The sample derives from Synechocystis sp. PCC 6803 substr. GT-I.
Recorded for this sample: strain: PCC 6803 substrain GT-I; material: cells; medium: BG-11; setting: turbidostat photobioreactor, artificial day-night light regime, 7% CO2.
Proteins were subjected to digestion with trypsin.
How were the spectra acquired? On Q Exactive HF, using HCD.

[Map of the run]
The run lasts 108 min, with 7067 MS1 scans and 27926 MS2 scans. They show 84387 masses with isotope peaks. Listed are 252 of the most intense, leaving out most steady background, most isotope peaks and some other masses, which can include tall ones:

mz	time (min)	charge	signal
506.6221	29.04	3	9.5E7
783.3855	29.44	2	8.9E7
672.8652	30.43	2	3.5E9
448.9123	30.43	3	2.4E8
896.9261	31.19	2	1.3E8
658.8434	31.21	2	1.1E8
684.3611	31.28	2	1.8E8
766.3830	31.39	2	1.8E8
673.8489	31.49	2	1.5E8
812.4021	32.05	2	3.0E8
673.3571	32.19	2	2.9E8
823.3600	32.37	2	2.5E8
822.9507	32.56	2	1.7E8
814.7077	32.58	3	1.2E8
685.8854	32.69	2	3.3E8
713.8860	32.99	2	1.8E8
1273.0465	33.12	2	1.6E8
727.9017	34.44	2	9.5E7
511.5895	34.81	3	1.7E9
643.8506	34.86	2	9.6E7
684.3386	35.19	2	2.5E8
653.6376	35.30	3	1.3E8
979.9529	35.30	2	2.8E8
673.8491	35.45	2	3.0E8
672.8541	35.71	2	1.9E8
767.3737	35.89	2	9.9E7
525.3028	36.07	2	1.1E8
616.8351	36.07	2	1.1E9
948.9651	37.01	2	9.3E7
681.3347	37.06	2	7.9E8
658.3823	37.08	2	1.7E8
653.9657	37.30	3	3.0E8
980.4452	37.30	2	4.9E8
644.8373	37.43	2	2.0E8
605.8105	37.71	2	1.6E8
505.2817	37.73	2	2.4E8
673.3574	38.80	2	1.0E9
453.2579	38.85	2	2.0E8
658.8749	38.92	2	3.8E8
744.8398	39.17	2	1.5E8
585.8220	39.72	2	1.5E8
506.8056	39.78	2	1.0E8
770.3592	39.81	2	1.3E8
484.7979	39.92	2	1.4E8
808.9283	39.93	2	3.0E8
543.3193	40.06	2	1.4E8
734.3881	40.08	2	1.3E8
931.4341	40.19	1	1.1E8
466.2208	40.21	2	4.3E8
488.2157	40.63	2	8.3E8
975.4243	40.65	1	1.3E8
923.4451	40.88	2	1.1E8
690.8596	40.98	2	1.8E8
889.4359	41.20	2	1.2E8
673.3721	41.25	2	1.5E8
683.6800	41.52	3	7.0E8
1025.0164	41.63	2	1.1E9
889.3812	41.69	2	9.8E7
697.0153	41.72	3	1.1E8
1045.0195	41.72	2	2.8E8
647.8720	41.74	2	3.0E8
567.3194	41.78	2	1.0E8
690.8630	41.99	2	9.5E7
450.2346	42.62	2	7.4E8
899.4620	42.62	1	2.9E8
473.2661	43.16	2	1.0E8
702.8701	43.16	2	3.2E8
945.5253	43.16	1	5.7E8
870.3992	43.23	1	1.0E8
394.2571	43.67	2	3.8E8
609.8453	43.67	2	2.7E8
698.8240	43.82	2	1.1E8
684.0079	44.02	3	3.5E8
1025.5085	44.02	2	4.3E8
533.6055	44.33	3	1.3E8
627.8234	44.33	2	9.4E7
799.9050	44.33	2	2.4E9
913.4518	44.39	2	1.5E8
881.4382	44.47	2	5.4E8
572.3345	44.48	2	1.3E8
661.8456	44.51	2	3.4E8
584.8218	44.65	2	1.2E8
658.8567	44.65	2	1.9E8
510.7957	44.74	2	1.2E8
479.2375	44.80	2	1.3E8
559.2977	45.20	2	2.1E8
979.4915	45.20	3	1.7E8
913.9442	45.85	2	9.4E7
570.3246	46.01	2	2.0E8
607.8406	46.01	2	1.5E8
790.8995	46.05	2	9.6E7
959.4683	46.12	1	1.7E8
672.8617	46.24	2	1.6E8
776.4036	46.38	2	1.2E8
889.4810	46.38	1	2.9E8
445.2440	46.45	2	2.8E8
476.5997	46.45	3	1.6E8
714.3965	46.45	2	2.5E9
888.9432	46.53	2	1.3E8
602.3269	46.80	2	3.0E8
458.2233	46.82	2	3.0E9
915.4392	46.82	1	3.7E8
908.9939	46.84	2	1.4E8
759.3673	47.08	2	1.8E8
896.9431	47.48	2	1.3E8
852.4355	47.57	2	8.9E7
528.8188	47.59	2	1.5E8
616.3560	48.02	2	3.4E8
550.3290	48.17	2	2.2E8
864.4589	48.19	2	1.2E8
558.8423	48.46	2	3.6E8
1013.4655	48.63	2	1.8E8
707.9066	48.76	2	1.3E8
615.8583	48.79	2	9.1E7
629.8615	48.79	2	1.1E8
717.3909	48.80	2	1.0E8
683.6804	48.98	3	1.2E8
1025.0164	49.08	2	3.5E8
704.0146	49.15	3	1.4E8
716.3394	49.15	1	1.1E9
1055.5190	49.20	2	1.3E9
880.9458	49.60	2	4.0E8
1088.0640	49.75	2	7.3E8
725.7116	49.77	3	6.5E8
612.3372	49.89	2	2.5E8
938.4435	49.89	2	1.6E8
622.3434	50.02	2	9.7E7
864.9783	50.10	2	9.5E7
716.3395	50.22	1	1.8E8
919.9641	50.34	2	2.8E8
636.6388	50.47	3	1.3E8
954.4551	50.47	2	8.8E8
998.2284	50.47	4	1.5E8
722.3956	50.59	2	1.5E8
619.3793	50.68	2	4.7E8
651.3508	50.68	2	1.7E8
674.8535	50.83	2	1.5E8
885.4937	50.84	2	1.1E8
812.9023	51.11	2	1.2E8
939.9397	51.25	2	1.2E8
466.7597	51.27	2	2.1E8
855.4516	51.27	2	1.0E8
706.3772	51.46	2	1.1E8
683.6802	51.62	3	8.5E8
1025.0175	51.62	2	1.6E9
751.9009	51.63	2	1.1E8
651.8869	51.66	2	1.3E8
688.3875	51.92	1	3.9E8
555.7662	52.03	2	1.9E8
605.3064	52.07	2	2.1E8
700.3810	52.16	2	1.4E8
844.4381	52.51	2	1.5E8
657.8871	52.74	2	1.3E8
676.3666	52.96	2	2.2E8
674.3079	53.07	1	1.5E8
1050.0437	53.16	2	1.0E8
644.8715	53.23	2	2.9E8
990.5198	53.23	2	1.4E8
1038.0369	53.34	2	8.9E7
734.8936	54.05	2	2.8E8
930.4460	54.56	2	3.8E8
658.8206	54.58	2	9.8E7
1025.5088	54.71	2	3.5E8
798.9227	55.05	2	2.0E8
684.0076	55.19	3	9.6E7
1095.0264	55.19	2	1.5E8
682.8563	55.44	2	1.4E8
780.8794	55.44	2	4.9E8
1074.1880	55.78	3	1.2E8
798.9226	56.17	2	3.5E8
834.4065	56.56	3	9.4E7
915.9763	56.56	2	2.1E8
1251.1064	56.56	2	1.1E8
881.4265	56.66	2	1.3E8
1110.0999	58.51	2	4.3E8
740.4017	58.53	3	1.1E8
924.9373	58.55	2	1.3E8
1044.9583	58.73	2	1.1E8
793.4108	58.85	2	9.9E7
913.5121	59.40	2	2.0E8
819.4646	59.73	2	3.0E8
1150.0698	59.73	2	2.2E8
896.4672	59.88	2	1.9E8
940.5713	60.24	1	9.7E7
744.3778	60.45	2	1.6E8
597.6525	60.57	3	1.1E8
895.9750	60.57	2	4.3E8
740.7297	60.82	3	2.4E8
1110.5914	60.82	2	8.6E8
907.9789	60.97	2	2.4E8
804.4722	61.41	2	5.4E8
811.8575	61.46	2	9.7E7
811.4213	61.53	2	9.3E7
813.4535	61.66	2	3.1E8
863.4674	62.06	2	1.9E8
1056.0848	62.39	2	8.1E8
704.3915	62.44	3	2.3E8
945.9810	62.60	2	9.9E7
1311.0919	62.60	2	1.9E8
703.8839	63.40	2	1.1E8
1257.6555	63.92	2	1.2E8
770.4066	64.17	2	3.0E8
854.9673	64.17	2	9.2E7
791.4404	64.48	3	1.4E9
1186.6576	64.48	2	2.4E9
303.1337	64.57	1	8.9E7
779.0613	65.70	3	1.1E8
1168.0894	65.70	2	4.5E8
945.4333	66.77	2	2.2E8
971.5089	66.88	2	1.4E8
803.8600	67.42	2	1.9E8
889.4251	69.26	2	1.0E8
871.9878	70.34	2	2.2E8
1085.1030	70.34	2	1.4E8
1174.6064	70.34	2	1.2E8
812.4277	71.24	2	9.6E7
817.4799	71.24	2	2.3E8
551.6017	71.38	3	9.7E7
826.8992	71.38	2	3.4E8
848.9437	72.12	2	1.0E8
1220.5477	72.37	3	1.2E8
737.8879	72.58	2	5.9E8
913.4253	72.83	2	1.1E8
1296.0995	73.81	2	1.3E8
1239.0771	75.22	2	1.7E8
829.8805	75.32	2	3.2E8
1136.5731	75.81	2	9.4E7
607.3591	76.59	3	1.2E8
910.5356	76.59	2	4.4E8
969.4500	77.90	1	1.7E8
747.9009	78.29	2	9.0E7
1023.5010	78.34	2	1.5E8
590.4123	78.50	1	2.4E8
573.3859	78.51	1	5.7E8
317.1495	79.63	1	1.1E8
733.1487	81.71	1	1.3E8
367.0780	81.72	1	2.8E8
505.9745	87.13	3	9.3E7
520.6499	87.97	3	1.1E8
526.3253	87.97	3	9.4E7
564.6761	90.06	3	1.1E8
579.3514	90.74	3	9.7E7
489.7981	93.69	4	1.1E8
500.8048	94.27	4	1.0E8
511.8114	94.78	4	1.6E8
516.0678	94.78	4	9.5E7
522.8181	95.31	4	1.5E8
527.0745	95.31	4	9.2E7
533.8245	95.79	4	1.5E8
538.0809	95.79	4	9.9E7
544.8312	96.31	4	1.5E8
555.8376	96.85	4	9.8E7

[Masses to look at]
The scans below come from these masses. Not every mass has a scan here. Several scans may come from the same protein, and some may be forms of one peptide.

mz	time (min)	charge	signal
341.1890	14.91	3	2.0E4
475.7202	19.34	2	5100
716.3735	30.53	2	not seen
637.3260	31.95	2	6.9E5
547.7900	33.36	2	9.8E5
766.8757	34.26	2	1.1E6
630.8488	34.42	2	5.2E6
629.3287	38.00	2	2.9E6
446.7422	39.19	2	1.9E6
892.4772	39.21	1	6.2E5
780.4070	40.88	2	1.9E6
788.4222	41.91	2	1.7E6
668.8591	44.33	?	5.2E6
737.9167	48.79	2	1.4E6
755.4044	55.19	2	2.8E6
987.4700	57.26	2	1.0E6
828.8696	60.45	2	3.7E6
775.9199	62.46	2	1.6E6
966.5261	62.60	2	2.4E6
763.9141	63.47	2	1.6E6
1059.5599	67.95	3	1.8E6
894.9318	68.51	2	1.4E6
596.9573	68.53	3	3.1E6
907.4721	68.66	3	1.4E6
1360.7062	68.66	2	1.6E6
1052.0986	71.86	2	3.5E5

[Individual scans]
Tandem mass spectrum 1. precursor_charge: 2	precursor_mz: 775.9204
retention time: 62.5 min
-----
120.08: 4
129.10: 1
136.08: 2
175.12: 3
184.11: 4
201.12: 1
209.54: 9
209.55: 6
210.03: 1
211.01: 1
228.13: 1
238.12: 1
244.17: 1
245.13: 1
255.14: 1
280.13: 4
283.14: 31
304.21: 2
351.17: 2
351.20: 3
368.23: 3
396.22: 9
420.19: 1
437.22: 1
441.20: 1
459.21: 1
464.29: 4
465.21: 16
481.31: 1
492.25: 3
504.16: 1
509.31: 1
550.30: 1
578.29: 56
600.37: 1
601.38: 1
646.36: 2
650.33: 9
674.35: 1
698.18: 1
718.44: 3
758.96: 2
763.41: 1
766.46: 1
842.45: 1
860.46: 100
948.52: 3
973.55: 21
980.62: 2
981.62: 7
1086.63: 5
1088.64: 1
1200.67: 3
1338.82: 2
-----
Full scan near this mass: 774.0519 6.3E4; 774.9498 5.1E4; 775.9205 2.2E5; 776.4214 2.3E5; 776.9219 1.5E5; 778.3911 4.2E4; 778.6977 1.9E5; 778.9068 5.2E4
Potential peptides:
  (-17.03)-QAPANLLPIGTGPYR, 99%
Protein: Extracellular solute-binding protein (slr1740, P73732)
Assignments: 136.08 is imm Y; 175.12 is y1+; 228.13 is internal NL; 280.13 is b3+; 283.14 is internal PAN; 351.17 is b4+; 396.22 is internal PANL; 437.22 is a5+; 465.21 is b5+; 492.25 is y4+; 509.31 is internal PANLL; 550.30 is a6+; 578.29 is b6+; 650.33 is y6+; 674.35 is b7-NH3+; 763.41 is y7+; 842.45 is y8-H2O+; 860.46 is y8+; 973.55 is y9+; 1086.63 is y10+; 1200.67 is y11+

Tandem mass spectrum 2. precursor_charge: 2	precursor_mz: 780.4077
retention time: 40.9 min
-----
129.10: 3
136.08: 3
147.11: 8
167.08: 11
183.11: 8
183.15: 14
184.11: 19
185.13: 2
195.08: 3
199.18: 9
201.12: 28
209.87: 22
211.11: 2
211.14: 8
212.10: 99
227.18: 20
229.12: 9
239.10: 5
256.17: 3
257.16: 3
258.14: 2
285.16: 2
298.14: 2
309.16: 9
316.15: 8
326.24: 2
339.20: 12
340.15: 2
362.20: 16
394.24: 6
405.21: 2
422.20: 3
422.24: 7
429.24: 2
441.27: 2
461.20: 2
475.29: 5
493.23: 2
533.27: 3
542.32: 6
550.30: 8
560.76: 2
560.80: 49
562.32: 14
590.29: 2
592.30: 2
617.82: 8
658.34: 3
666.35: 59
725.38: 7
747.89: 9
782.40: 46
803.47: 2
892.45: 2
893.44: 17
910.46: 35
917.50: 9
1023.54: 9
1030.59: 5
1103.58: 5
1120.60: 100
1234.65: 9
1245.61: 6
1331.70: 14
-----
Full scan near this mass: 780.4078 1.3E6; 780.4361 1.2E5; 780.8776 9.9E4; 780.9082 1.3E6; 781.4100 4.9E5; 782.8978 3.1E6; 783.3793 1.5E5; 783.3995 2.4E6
Potential peptides:
  EVPNPIQGYSISQK, 99%
Protein: Exopolyphosphatase (ppx, P74663)
Assignments: 129.10 is y1-H2O+; 136.08 is imm Y; 147.11 is y1+; 183.15 is internal PI-CO; 184.11 is internal PN-CO; 201.12 is a2+; 211.11 is b2-H2O+; 211.14 is internal PI; 212.10 is internal PN; 229.12 is b2+; 257.16 is y2-H2O+; 258.14 is y2-NH3+; 309.16 is internal PNP; 339.20 is internal PIQ; 362.20 is y3+; 422.20 is b4-H2O+; 422.24 is internal PNPI; 475.29 is y4+; 550.30 is internal PNPIQ; 560.80 is y10++; 562.32 is y5+; 617.82 is y11++; 666.35 is y12++; 725.38 is y6+; 782.40 is y7+; 892.45 is y8-H2O+; 893.44 is y8-NH3+; 910.46 is y8+; 1023.54 is y9+; 1103.58 is y10-NH3+; 1120.60 is y10+; 1234.65 is y11+; 1331.70 is y12+

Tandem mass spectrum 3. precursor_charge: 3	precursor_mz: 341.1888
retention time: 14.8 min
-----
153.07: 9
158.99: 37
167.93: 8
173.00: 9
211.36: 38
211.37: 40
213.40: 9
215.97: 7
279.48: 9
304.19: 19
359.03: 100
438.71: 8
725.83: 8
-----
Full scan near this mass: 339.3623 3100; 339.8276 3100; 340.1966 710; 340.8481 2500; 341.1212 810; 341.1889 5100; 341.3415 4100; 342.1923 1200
Potential peptides:
  EERYRLR, 60%
Protein: Slr6094 protein (slr6094, Q6YRR0), if the peptide is right
Assignments: 304.19 is y4++

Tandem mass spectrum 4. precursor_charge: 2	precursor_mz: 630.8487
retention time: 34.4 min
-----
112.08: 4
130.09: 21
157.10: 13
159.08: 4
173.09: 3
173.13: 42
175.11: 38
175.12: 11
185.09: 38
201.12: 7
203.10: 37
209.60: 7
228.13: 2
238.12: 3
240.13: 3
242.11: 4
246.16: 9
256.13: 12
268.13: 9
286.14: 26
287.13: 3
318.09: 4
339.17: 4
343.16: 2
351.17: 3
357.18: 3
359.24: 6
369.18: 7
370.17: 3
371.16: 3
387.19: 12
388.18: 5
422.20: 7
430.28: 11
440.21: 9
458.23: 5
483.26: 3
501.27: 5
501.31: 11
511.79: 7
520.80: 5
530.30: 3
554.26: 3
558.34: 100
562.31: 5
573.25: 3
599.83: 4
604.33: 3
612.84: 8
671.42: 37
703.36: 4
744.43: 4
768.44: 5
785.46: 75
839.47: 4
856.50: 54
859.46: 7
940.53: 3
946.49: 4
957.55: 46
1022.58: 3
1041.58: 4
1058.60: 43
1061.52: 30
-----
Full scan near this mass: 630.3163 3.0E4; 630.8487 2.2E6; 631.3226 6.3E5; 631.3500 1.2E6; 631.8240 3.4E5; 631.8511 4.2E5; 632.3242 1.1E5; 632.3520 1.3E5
Potential peptides:
  TTTTANLGAALAR, 99%
Protein: Septum site-determining protein MinD (minD, Q55900)
Assignments: 173.09 is internal TA; 175.11 is a2+; 175.12 is y1+; 185.09 is b2-H2O+; 203.10 is b2+; 228.13 is internal NL; 246.16 is y2+; 286.14 is b3-H2O+; 287.13 is internal TAN; 359.24 is y3+; 387.19 is b4-H2O+; 388.18 is internal TTAN; 430.28 is y4+; 458.23 is b5-H2O+; 501.31 is y5+; 520.80 is y11-H2O++; 558.34 is y6+; 573.25 is b6-NH3+; 671.42 is y7+; 703.36 is b7+; 768.44 is y8-NH3+; 785.46 is y8+; 839.47 is y9-NH3+; 856.50 is y9+; 940.53 is y10-NH3+; 957.55 is y10+; 1041.58 is y11-NH3+; 1058.60 is y11+

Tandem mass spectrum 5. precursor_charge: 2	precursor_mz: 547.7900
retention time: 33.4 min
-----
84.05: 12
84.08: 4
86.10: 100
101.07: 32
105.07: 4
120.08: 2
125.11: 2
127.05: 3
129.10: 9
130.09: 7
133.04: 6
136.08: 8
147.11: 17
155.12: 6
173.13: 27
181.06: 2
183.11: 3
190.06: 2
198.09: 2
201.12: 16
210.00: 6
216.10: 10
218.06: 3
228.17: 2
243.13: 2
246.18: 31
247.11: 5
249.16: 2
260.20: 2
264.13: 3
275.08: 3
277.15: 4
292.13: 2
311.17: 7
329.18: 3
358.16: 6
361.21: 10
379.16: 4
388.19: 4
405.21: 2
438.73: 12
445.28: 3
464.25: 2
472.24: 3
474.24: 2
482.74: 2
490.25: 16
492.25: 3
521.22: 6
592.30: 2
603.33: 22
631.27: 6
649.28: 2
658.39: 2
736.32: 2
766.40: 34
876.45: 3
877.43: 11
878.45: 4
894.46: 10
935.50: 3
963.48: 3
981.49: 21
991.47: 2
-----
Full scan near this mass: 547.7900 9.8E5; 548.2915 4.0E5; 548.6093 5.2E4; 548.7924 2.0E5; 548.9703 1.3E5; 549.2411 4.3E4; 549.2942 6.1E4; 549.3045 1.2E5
Potential peptides:
  LSQYLEDVK, 99%
Protein: Slr0105 protein (slr0105, Q55876)
Assignments: 84.05 is imm E-H2O; 84.08 is imm K-NH3; 86.10 is imm L/I; 101.07 is imm Q; 129.10 is y1-H2O+; 130.09 is y1-NH3+; 136.08 is imm Y; 147.11 is y1+; 173.13 is a2+; 183.11 is b2-H2O+; 198.09 is internal SQ-H2O; 201.12 is b2+; 216.10 is internal SQ; 228.17 is y2-H2O+; 243.13 is internal LE; 246.18 is y2+; 249.16 is internal YL-CO; 264.13 is internal QY-CO; 277.15 is internal YL; 292.13 is internal QY; 311.17 is b3-H2O+; 329.18 is b3+; 358.16 is internal LED; 361.21 is y3+; 379.16 is internal SQY; 405.21 is internal QYL; 438.73 is y7-H2O++; 464.25 is a4+; 472.24 is y4-H2O+; 474.24 is b4-H2O+; 482.74 is y8-NH3++; 490.25 is y4+; 492.25 is b4+; 521.22 is internal YLED; 603.33 is y5+; 766.40 is y6+; 876.45 is y7-H2O+; 877.43 is y7-NH3+; 894.46 is y7+; 963.48 is y8-H2O+; 981.49 is y8+

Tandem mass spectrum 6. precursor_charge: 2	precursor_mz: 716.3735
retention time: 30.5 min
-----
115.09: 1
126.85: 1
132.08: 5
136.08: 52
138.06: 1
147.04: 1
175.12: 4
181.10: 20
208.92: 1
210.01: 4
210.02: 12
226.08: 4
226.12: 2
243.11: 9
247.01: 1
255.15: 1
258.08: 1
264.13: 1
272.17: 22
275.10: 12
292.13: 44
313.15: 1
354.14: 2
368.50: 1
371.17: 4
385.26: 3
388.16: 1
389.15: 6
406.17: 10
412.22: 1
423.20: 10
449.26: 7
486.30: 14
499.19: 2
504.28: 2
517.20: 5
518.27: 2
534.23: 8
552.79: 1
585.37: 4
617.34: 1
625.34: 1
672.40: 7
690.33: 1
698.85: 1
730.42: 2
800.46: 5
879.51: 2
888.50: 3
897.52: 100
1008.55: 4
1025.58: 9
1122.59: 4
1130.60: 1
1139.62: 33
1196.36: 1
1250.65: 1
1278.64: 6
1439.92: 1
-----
Potential peptides:
  YQNQPQSVTLPR with an M+1 precursor, 99%
Protein: Sll1258 protein (sll1258, P74073)
Assignments: 136.08 is imm Y; 175.12 is y1+; 226.12 is internal QP; 243.11 is internal QN; 255.15 is y2-NH3+; 264.13 is a2+; 272.17 is y2+; 275.10 is b2-NH3+; 292.13 is b2+; 313.15 is internal PQS; 371.17 is internal QNQ; 385.26 is y3+; 388.16 is b3-H2O+; 389.15 is b3-NH3+; 406.17 is b3+; 412.22 is internal PQSV; 449.26 is y8++; 486.30 is y4+; 504.28 is y9-H2O++; 517.20 is b4-NH3+; 534.23 is b4+; 585.37 is y5+; 625.34 is y11-H2O++; 672.40 is y6+; 800.46 is y7+; 879.51 is y8-H2O+; 897.52 is y8+; 1008.55 is y9-NH3+; 1025.58 is y9+; 1122.59 is y10-NH3+; 1139.62 is y10+; 1250.65 is y11-NH3+

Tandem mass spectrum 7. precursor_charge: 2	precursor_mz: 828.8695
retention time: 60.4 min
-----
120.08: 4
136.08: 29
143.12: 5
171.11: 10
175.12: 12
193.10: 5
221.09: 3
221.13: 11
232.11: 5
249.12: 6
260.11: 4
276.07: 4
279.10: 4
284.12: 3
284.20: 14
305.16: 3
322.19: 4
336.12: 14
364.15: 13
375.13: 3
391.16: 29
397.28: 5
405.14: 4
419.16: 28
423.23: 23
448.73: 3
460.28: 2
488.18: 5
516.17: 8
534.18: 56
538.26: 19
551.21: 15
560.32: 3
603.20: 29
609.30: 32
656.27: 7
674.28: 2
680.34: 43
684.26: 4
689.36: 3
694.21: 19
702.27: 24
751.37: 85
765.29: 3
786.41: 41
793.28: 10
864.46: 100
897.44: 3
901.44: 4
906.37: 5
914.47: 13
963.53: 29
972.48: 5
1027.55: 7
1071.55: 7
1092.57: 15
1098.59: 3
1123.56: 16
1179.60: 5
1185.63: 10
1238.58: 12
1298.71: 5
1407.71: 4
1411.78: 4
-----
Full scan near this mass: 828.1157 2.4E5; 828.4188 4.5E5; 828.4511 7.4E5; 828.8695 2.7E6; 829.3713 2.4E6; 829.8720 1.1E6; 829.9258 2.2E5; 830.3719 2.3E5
Potential peptides:
  (-17.03)-QSGYDC(+57.02)VIAAADTFR, 99%
Protein: Signal recognition particle receptor FtsY (ftsY, P73930)
Assignments: 120.08 is imm F; 136.08 is imm Y; 175.12 is y1+; 193.10 is internal GY-CO; 221.09 is internal GY; 221.13 is internal TF-CO; 232.11 is internal C(+57.02)V-CO; 249.12 is internal TF; 260.11 is internal C(+57.02)V; 276.07 is internal DC(+57.02); 279.10 is internal YD; 284.20 is internal VIA; 305.16 is y2-NH3+; 322.19 is y2+; 336.12 is internal GYD; 364.15 is internal DTF; 375.13 is internal DC(+57.02)V; 391.16 is a4+; 419.16 is b4+; 423.23 is y3+; 516.17 is b5-H2O+; 534.18 is b5+; 538.26 is y4+; 609.30 is y5+; 680.34 is y6+; 694.21 is b6+; 751.37 is y7+; 765.29 is a7+; 793.28 is b7+; 864.46 is y8+; 906.37 is b8+; 963.53 is y9+; 1123.56 is y10+; 1238.58 is y11+

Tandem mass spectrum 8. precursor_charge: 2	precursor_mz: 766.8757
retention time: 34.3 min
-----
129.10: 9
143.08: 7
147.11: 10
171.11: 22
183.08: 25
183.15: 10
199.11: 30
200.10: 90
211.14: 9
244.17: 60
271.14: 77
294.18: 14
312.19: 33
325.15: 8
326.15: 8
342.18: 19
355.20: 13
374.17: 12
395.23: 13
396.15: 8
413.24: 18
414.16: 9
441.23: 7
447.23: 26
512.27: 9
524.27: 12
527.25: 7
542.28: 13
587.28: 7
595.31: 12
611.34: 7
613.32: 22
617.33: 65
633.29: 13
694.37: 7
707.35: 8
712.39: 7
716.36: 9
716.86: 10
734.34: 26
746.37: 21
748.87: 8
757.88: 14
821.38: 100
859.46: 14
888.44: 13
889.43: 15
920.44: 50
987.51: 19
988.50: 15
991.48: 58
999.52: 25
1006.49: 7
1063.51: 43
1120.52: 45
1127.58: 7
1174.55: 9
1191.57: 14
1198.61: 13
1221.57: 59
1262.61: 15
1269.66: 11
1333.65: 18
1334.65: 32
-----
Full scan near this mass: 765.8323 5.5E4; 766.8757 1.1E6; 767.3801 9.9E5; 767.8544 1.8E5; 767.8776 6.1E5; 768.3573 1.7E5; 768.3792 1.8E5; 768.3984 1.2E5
Potential peptides:
  AQAAQGM(+15.99)IEPFEPK, 99%
Protein: Sll1258 protein (sll1258, P74073)
Assignments: 129.10 is y1-H2O+; 147.11 is y1+; 183.08 is b2-NH3+; 200.10 is b2+; 244.17 is y2+; 271.14 is b3+; 325.15 is b4-NH3+; 342.18 is b4+; 355.20 is y3-H2O+; 374.17 is internal EPF; 587.28 is y10-H2O++; 617.33 is y5+; 746.37 is y6+; 757.88 is parent-H2O++; 859.46 is y7+; 999.52 is y9-CH4SO+; 1006.49 is y8+; 1063.51 is y9+; 1127.58 is y10-CH4SO+; 1174.55 is y10-NH3+; 1191.57 is y10+; 1198.61 is y11-CH4SO+; 1262.61 is y11+; 1333.65 is y12+

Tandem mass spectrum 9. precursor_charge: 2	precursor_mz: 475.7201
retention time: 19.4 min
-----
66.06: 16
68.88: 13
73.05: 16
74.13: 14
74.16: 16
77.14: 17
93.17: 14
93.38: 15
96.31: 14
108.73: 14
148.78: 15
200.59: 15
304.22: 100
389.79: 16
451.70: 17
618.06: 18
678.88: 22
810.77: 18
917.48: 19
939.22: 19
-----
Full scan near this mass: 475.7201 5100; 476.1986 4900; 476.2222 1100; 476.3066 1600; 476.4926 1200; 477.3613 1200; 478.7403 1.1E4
Potential peptides: unknown

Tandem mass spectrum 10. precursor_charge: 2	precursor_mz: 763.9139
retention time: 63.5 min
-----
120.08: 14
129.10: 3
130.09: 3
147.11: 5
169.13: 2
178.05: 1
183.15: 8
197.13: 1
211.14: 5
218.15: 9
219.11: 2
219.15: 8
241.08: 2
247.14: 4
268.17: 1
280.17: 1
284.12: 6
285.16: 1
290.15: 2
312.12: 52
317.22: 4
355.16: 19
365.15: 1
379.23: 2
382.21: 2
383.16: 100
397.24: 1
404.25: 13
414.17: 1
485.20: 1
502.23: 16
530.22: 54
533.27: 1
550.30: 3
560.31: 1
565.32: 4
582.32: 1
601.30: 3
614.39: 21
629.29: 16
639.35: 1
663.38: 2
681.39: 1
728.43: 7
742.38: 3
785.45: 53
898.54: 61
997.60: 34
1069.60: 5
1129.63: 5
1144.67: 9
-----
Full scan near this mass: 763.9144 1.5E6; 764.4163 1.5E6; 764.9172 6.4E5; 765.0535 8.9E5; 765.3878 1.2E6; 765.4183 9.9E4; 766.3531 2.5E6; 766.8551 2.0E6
Potential peptides:
  (-17.03)-QEAAFVLGNPISVAK, 99%
Protein: Glucokinase (glk, Q55855)
Assignments: 120.08 is imm F; 129.10 is y1-H2O+; 130.09 is y1-NH3+; 147.11 is y1+; 183.15 is internal PI-CO; 211.14 is internal PI; 218.15 is y2+; 219.11 is internal AF; 219.15 is internal FV-CO; 241.08 is b2+; 247.14 is internal FV; 284.12 is a3+; 285.16 is internal LGN; 290.15 is internal AAF; 312.12 is b3+; 317.22 is y3+; 355.16 is a4+; 365.15 is b4-H2O+; 382.21 is internal LGNP; 383.16 is b4+; 397.24 is internal PISV; 404.25 is y4+; 502.23 is a5+; 530.22 is b5+; 601.30 is a6+; 614.39 is y6+; 629.29 is b6+; 728.43 is y7+; 742.38 is b7+; 785.45 is y8+; 898.54 is y9+; 997.60 is y10+; 1144.67 is y11+

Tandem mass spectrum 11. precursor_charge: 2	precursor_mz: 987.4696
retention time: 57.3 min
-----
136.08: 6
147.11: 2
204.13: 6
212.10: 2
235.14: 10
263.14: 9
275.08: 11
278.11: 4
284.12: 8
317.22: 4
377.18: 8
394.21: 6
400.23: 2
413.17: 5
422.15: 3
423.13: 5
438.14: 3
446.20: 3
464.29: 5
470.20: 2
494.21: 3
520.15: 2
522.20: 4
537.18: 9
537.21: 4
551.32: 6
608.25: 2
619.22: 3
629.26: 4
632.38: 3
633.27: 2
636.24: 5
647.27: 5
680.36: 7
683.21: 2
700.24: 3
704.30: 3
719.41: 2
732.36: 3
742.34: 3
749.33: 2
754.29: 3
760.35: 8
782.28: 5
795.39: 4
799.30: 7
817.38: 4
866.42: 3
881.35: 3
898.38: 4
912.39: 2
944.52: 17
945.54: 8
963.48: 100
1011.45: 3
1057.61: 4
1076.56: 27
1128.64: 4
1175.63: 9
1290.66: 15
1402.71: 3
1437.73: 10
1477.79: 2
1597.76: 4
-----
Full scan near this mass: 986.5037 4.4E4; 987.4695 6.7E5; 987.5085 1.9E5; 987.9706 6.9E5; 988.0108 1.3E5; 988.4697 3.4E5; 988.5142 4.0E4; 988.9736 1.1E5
Potential peptides:
  VYNC(+57.02)FDVIPADESFLGK, 99%
Protein: Slr0105 protein (slr0105, Q55876)
Assignments: 136.08 is imm Y; 147.11 is y1+; 204.13 is y2+; 235.14 is a2+; 263.14 is b2+; 275.08 is internal NC(+57.02); 278.11 is internal YN; 284.12 is internal PAD; 317.22 is y3+; 377.18 is b3+; 413.17 is internal PADE; 422.15 is internal NC(+57.02)F; 423.13 is internal C(+57.02)FD; 438.14 is internal YNC(+57.02); 464.29 is y4+; 522.20 is internal C(+57.02)FDV; 537.18 is internal NC(+57.02)FD; 537.21 is b4+; 551.32 is y5+; 647.27 is internal PADESF; 680.36 is y6+; 782.28 is b6-NH3+; 795.39 is y7+; 799.30 is b6+; 866.42 is y8+; 881.35 is b7-NH3+; 898.38 is b7+; 963.48 is y9+; 1076.56 is y10+; 1175.63 is y11+; 1290.66 is y12+; 1437.73 is y13+; 1597.76 is y14+

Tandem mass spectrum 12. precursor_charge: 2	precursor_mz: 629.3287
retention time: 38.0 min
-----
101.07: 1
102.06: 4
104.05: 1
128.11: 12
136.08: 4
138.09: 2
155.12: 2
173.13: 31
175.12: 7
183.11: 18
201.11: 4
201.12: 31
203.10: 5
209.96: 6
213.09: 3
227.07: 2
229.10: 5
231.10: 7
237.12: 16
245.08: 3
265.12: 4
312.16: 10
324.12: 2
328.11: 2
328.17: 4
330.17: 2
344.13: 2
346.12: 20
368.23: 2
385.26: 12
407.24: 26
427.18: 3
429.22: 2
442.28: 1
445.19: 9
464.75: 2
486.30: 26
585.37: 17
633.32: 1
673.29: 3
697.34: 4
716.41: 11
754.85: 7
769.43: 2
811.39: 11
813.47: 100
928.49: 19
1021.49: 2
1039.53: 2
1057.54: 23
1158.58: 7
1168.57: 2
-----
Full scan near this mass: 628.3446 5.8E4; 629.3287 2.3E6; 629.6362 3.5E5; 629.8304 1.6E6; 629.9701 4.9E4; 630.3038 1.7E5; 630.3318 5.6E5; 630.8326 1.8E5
Potential peptides:
  VTEDPMVTPLR, 99%
Protein: NAD(P)H-quinone oxidoreductase subunit I (ndhI, P26525)
Assignments: 102.06 is imm E; 104.05 is imm M; 173.13 is a2+; 175.12 is y1+; 183.11 is b2-H2O+; 201.11 is internal PM-CO; 201.12 is b2+; 203.10 is internal TE-CO; 213.09 is internal DP; 227.07 is internal ED-H2O; 229.10 is internal PM; 231.10 is internal TE; 245.08 is internal ED; 312.16 is b3-H2O+; 328.11 is internal TED-H2O; 328.17 is internal PMV; 330.17 is b3+; 344.13 is internal DPM; 346.12 is internal TED; 368.23 is y3-NH3+; 385.26 is y3+; 407.24 is y7++; 427.18 is b4-H2O+; 429.22 is internal PMVT; 445.19 is b4+; 464.75 is y8++; 486.30 is y4+; 585.37 is y5+; 673.29 is b6+; 716.41 is y6+; 813.47 is y7+; 928.49 is y8+; 1039.53 is y9-H2O+; 1057.54 is y9+; 1158.58 is y10+

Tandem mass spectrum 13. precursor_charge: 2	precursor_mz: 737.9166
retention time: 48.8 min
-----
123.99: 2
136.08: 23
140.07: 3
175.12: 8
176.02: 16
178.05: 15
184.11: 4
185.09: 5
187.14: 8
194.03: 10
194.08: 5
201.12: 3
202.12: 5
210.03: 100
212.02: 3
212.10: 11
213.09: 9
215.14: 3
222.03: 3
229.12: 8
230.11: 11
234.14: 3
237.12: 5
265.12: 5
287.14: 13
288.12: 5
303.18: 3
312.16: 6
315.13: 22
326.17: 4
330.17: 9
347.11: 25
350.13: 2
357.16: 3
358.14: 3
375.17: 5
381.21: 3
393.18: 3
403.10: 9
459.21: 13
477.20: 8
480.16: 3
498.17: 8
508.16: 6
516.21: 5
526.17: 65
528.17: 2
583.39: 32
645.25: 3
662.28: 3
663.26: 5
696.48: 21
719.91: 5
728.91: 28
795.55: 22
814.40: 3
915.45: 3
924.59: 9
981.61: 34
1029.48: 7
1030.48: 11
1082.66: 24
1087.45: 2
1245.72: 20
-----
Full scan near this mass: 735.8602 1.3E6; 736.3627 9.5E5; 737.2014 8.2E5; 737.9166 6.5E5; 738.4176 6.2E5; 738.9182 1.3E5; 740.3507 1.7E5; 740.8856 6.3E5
Potential peptides:
  QTYTGEVLPVVIR, 99%
Protein: Succinate--CoA ligase (sucC, P72927)
Assignments: 136.08 is imm Y; 175.12 is y1+; 202.12 is a2+; 212.10 is b2-H2O+; 213.09 is b2-NH3+; 230.11 is b2+; 288.12 is internal TGE; 375.17 is b3-H2O+; 393.18 is b3+; 477.20 is b4-NH3+; 583.39 is y5+; 662.28 is b6-H2O+; 663.26 is b6-NH3+; 696.48 is y6+; 728.91 is parent-H2O++; 795.55 is y7+; 924.59 is y8+; 981.61 is y9+; 1082.66 is y10+; 1245.72 is y11+

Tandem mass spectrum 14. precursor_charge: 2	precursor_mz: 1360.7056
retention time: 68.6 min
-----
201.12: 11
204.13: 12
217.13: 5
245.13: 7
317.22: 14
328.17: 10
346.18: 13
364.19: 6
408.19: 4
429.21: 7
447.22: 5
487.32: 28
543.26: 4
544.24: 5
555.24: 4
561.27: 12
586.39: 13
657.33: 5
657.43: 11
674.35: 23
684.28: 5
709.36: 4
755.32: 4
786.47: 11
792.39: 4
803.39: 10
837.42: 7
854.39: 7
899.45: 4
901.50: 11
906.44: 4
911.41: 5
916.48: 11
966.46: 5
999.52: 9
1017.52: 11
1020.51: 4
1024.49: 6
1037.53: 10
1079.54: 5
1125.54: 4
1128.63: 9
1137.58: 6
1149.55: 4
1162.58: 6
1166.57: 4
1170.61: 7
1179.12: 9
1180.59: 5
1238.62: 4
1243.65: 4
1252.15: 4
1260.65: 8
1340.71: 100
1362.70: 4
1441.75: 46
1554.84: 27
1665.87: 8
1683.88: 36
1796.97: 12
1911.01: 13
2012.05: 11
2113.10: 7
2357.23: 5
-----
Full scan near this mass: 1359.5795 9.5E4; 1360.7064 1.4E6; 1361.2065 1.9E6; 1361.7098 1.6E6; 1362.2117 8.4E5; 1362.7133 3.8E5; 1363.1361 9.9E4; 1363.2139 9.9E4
Potential peptides:
  TVYPFTTNIELTPDNIDEAVGLIGK, 99%
Protein: Slr0105 protein (slr0105, Q55876)
Assignments: 201.12 is b2+; 204.13 is y2+; 217.13 is internal PF-CO; 245.13 is internal PF; 317.22 is y3+; 346.18 is b3-H2O+; 364.19 is b3+; 408.19 is internal YPF; 447.22 is internal PFTT; 487.32 is y5+; 555.24 is internal PDNID; 561.27 is internal PFTTN; 586.39 is y6+; 657.43 is y7+; 674.35 is internal PFTTNI; 684.28 is internal PDNIDE; 709.36 is b6+; 786.47 is y8+; 792.39 is b7-H2O+; 901.50 is y9+; 906.44 is b8-H2O+; 1020.51 is b9-NH3+; 1037.53 is b9+; 1128.63 is y11+; 1149.55 is b10-NH3+; 1166.57 is b10+; 1170.61 is y22-NH3++; 1179.12 is y22++; 1243.65 is y12+; 1260.65 is y23++; 1340.71 is y13+; 1362.70 is b12-H2O+; 1441.75 is y14+; 1554.84 is y15+; 1665.87 is y16-H2O+; 1683.88 is y16+; 1796.97 is y17+; 1911.01 is y18+; 2012.05 is y19+; 2113.10 is y20+; 2357.23 is y22+

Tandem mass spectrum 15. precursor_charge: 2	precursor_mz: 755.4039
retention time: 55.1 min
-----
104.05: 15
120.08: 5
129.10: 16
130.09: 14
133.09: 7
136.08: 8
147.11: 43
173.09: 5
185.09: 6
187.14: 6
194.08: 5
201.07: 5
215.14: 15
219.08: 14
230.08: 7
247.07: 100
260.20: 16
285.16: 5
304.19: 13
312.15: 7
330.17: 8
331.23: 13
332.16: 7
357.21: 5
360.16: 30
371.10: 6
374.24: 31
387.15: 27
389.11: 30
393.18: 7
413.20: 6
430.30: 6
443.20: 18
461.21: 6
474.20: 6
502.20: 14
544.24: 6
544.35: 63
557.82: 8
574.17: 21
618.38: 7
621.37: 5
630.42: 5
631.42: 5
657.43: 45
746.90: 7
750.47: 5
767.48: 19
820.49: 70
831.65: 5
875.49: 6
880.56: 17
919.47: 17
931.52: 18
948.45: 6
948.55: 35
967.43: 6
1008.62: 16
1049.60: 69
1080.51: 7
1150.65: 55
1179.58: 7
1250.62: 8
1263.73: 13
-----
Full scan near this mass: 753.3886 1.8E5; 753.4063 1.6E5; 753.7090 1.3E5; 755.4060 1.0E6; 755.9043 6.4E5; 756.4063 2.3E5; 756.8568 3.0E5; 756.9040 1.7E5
Potential peptides:
  MDLTTQYLGLNLK, 99%
Protein: Sll0744 protein (sll0744, Q55989)
Assignments: 104.05 is imm M; 129.10 is y1-H2O+; 130.09 is y1-NH3+; 136.08 is imm Y; 147.11 is y1+; 187.14 is internal LT-CO; 215.14 is internal LT; 219.08 is a2+; 247.07 is b2+; 260.20 is y2+; 285.16 is internal GLN; 312.15 is internal DLT-H2O; 330.17 is internal DLT; 332.16 is a3+; 357.21 is y3-NH3+; 360.16 is b3+; 374.24 is y3+; 393.18 is internal TQY; 443.20 is b4-H2O+; 461.21 is b4+; 544.24 is b5-H2O+; 544.35 is y5+; 657.43 is y6+; 820.49 is y7+; 931.52 is y8-NH3+; 948.45 is b8-H2O+; 948.55 is y8+; 1049.60 is y9+; 1150.65 is y10+; 1250.62 is b11+; 1263.73 is y11+

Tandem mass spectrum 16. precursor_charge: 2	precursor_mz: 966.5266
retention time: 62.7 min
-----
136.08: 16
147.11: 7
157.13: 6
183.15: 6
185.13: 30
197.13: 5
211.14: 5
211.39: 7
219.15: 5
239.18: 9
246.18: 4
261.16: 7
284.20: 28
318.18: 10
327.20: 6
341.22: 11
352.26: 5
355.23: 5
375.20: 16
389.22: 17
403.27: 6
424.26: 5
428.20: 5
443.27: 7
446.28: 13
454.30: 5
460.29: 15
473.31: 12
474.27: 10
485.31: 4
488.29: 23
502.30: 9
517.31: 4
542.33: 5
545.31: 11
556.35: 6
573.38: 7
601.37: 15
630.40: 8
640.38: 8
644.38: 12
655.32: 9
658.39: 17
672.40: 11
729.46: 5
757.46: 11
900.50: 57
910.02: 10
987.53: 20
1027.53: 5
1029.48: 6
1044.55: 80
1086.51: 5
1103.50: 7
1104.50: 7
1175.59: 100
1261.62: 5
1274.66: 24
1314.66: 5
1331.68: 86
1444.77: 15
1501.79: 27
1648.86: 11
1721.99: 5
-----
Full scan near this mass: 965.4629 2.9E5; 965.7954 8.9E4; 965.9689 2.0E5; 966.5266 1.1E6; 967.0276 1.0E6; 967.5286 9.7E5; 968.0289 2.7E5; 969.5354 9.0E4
Potential peptides:
  IAVFGLGVMGSPMAQNLVK, 99%
Protein: Uncharacterized oxidoreductase slr0229 (slr0229, Q55702)
Assignments: 147.11 is y1+; 157.13 is a2+; 185.13 is b2+; 246.18 is y2+; 284.20 is b3+; 318.18 is internal AVF; 327.20 is internal NLV; 375.20 is internal AVFG; 428.20 is internal PMAQ; 460.29 is a5+; 473.31 is y4+; 488.29 is b5+; 573.38 is a6+; 601.37 is b6+; 630.40 is a7+; 640.38 is b7-H2O+; 655.32 is internal PMAQNL; 658.39 is b7+; 672.40 is y6+; 729.46 is a8+; 757.46 is b8+; 900.50 is y8+; 987.53 is y9+; 1027.53 is y10-NH3+; 1044.55 is y10+; 1175.59 is y11+; 1274.66 is y12+; 1314.66 is y13-NH3+; 1331.68 is b14+; 1444.77 is y14+; 1501.79 is y15+; 1648.86 is y16+

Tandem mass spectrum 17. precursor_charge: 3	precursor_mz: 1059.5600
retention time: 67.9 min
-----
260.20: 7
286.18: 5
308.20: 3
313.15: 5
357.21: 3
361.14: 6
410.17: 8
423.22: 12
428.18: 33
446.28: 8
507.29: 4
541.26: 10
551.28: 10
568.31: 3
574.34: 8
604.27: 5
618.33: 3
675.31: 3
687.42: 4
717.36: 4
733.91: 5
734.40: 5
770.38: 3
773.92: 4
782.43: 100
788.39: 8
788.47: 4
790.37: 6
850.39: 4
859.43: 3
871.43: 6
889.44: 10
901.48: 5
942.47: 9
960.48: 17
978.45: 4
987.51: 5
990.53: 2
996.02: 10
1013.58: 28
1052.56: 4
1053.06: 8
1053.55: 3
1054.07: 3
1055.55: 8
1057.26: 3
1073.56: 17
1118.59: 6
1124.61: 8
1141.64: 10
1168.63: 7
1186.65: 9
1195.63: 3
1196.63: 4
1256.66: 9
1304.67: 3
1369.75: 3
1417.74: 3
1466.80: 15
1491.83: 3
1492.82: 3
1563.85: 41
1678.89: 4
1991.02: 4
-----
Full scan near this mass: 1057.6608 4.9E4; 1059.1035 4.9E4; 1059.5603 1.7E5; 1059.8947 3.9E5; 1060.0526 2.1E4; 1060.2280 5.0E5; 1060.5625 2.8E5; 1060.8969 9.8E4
Potential peptides:
  TAIAGGFGDVAILPNTDPPLDQPQTLQWLK, 99%
Protein: Probable dihydroorotase-like protein (pyrC', P72934)
Assignments: 260.20 is y2+; 286.18 is b3+; 308.20 is internal PPL; 313.15 is internal PNT; 357.21 is b4+; 423.22 is internal DPPL; 428.18 is internal PNTD; 446.28 is y3+; 507.29 is y8++; 551.28 is internal PPLDQ; 568.31 is internal PQTLQ; 574.34 is y4+; 687.42 is y5+; 733.91 is y12++; 734.40 is y12++ M+1; 773.92 is y13-NH3++; 782.43 is y13++; 788.47 is y6+; 790.37 is b9+; 871.43 is b10-H2O+; 889.44 is b10+; 942.47 is b11-H2O+; 960.48 is b11+; 987.51 is y17-NH3++; 996.02 is y17++; 1013.58 is y8+; 1052.56 is y18++; 1053.06 is y18++ M+1; 1055.55 is b12-H2O+; 1073.56 is b12+; 1124.61 is y9-NH3+; 1141.64 is y9+; 1168.63 is b13-H2O+; 1186.65 is b13+; 1256.66 is y10+; 1369.75 is y11+; 1466.80 is y12+; 1563.85 is y13+; 1678.89 is y14+; 1991.02 is y17+

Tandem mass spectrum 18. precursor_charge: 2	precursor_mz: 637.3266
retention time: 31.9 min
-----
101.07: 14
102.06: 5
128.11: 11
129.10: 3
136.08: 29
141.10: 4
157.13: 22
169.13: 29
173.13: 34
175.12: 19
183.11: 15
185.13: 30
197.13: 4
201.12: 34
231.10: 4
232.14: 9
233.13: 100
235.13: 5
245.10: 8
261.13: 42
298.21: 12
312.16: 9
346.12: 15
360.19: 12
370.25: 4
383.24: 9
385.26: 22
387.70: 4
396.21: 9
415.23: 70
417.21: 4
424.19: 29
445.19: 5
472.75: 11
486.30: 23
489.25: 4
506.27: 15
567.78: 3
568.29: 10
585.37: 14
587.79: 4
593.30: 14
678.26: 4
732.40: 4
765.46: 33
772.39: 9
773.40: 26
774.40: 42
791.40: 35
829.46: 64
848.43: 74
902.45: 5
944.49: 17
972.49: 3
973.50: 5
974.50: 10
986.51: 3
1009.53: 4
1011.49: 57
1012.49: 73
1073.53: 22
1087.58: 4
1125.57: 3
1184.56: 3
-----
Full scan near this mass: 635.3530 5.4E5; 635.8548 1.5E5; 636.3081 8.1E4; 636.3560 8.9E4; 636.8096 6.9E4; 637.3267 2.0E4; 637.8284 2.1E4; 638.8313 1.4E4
Against scan 12, the neutral mass is about 16.00 Da heavier. The peaks in common include scan 12's b2+, b4+, y1+, y3+, y4+ and y5+. Shifted by that mass, divided by the ion's charge: scan 12's y7+ to 829.46, y7++ to 415.23, y8+ to 944.49, y8++ to 472.75, y9+ to 1073.53.
Potential peptides:
  VTEDPM(+15.99)VTPLR, 99%
Protein: NAD(P)H-quinone oxidoreductase subunit I (ndhI, P26525)
Assignments: 102.06 is imm E; 173.13 is a2+; 175.12 is y1+; 183.11 is b2-H2O+; 201.12 is b2+; 312.16 is b3-H2O+; 346.12 is internal TED; 383.24 is y7-CH4SO++; 385.26 is y3+; 415.23 is y7++; 445.19 is b4+; 472.75 is y8++; 486.30 is y4+; 585.37 is y5+; 587.79 is y10++; 765.46 is y7-CH4SO+; 829.46 is y7+; 944.49 is y8+; 1009.53 is y9-CH4SO+; 1073.53 is y9+

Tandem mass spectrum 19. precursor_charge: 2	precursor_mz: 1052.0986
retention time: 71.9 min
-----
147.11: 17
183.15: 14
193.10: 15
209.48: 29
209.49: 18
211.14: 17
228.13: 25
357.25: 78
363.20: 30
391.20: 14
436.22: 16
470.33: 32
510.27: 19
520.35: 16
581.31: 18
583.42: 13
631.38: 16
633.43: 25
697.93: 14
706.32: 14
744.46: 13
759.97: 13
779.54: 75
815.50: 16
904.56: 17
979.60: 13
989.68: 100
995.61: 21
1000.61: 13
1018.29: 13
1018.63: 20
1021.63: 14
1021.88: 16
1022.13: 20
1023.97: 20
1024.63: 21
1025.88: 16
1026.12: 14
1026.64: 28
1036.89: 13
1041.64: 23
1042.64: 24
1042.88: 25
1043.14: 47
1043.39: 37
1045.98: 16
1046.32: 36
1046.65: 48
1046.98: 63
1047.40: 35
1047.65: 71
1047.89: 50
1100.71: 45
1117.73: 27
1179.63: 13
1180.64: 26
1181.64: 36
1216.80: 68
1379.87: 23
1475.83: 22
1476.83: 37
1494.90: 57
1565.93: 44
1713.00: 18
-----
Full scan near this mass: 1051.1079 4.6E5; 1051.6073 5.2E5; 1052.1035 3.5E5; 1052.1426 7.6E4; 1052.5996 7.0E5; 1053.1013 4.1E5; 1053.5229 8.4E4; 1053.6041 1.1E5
Potential peptides:
  GLGYFAN(+0.98)YVQPIPVLLPIK, 99%
Protein: ATP synthase subunit a (atpB, P27178)
Assignments: 147.11 is y1+; 228.13 is b3+; 357.25 is y3+; 363.20 is a4+; 391.20 is b4+; 470.33 is y4+; 520.35 is internal PIPVL; 583.42 is y5+; 633.43 is internal PIPVLL; 706.32 is b7-H2O+; 779.54 is y7+; 989.68 is y9+; 1100.71 is y10-NH3+; 1117.73 is y10+; 1216.80 is y11+; 1379.87 is y12+; 1494.90 is y13+; 1565.93 is y14+; 1713.00 is y15+

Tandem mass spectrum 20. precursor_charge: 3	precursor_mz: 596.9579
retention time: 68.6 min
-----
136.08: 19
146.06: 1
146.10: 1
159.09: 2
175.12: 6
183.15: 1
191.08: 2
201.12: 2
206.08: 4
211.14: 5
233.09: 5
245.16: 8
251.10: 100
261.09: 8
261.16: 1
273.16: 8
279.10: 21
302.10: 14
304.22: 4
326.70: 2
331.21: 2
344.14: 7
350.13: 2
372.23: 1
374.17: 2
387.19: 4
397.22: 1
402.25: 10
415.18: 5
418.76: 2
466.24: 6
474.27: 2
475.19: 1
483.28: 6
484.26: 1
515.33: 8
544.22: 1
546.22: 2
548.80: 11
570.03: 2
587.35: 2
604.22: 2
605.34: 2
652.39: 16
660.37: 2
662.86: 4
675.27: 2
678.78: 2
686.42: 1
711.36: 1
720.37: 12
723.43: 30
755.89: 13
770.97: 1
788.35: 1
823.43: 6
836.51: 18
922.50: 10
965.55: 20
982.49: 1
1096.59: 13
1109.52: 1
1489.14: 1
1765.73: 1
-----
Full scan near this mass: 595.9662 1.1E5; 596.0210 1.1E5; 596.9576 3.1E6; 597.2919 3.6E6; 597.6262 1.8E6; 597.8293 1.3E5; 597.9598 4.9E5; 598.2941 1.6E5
Potential peptides:
  DYADDLMEIAHLAGVR, 99%
Protein: Slr0440 protein (slr0440, Q55130)
Assignments: 136.08 is imm Y; 175.12 is y1+; 251.10 is a2+; 261.09 is b2-H2O+; 279.10 is b2+; 302.10 is internal ADD; 326.70 is y6++; 331.21 is y3+; 344.14 is internal DDL; 350.13 is b3+; 374.17 is internal LME; 402.25 is y4+; 415.18 is internal ADDL; 418.76 is y8++; 474.27 is y9-H2O++; 475.19 is internal DDLM; 483.28 is y9++; 515.33 is y5+; 548.80 is y10++; 605.34 is y11++; 652.39 is y6+; 662.86 is y12++; 675.27 is b6-H2O+; 711.36 is y13-H2O++; 720.37 is y13++; 723.43 is y7+; 755.89 is y14++; 836.51 is y8+; 965.55 is y9+; 1096.59 is y10+

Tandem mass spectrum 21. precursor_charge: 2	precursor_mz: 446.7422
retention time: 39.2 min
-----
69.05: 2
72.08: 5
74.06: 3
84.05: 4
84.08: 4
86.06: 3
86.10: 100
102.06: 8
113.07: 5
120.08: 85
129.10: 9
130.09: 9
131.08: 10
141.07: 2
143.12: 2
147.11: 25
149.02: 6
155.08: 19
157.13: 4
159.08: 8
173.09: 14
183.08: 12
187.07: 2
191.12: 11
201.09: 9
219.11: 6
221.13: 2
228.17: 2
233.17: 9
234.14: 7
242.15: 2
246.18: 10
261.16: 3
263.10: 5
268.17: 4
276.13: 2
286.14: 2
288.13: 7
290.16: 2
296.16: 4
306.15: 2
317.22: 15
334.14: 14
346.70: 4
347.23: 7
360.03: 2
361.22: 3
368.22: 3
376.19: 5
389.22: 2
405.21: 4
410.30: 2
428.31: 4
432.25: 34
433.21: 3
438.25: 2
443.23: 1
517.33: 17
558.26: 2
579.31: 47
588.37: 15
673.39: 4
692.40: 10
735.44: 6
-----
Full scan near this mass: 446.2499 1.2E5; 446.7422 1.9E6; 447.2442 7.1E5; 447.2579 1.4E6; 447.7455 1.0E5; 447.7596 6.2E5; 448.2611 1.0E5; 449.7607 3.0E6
Potential peptides:
  EALFDAVK, 99%
Protein: Argininosuccinate lyase (argH, P73257)
Assignments: 72.08 is imm V; 84.05 is imm E-H2O; 84.08 is imm K-NH3; 86.10 is imm L/I; 102.06 is a1+; 120.08 is imm F; 129.10 is y1-H2O+; 130.09 is y1-NH3+; 147.11 is y1+; 159.08 is internal DA-CO; 173.09 is a2+; 183.08 is b2-H2O+; 187.07 is internal DA; 201.09 is b2+; 228.17 is y2-H2O+; 233.17 is internal LF-CO; 246.18 is y2+; 261.16 is internal LF; 263.10 is internal FD; 286.14 is internal DAV; 290.16 is y5++; 296.16 is b3-H2O+; 317.22 is y3+; 334.14 is internal FDA; 346.70 is y6++; 376.19 is internal LFD; 432.25 is y4+; 433.21 is internal FDAV; 443.23 is b4-H2O+; 558.26 is b5-H2O+; 579.31 is y5+; 692.40 is y6+

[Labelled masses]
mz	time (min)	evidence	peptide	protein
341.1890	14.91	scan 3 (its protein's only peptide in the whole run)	EERYRLR (uncertain)	Slr6094 protein (Q6YRR0), if the peptide is right (rests on one peptide)
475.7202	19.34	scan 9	unlabelled	-
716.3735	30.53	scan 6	YQNQPQSVTLPR with an M+1 precursor	Sll1258 protein (P74073)
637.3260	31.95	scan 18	VTEDPM(+15.99)VTPLR	ndhI
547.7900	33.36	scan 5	LSQYLEDVK	Slr0105 protein (Q55876)
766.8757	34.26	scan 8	AQAAQGM(+15.99)IEPFEPK	Sll1258 protein (P74073)
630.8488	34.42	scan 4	TTTTANLGAALAR	minD
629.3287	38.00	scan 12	VTEDPMVTPLR	ndhI
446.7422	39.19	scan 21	EALFDAVK	argH
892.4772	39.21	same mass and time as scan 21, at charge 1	EALFDAVK	argH
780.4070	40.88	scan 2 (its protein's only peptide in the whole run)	EVPNPIQGYSISQK	ppx (rests on one peptide)
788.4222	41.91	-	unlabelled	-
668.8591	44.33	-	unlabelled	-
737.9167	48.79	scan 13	QTYTGEVLPVVIR	sucC
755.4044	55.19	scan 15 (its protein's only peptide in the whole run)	MDLTTQYLGLNLK	Sll0744 protein (Q55989) (rests on one peptide)
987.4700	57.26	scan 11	VYNC(+57.02)FDVIPADESFLGK	Slr0105 protein (Q55876)
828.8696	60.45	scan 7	(-17.03)-QSGYDC(+57.02)VIAAADTFR	ftsY
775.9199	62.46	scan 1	(-17.03)-QAPANLLPIGTGPYR	Extracellular solute-binding protein (P73732)
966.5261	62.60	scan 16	IAVFGLGVMGSPMAQNLVK	slr0229
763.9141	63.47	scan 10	(-17.03)-QEAAFVLGNPISVAK	glk
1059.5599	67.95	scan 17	TAIAGGFGDVAILPNTDPPLDQPQTLQWLK	pyrC'
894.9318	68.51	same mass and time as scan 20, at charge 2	DYADDLMEIAHLAGVR	Slr0440 protein (Q55130)
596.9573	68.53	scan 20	DYADDLMEIAHLAGVR	Slr0440 protein (Q55130)
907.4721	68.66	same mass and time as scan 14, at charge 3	TVYPFTTNIELTPDNIDEAVGLIGK	Slr0105 protein (Q55876)
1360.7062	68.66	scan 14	TVYPFTTNIELTPDNIDEAVGLIGK	Slr0105 protein (Q55876)
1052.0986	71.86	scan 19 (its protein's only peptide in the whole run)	GLGYFAN(+0.98)YVQPIPVLLPIK	atpB (rests on one peptide)

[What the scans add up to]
- Scans 5, 11 and 14: 3 peptides of Slr0105 protein (slr0105, Q55876). These scans cover residues 138-162, 232-240 and 262-278 of its 462 residues.
- Scans 6 and 8: 2 peptides of Sll1258 protein (sll1258, P74073). These scans cover residues 10-23 and 181-192 of its 193 residues.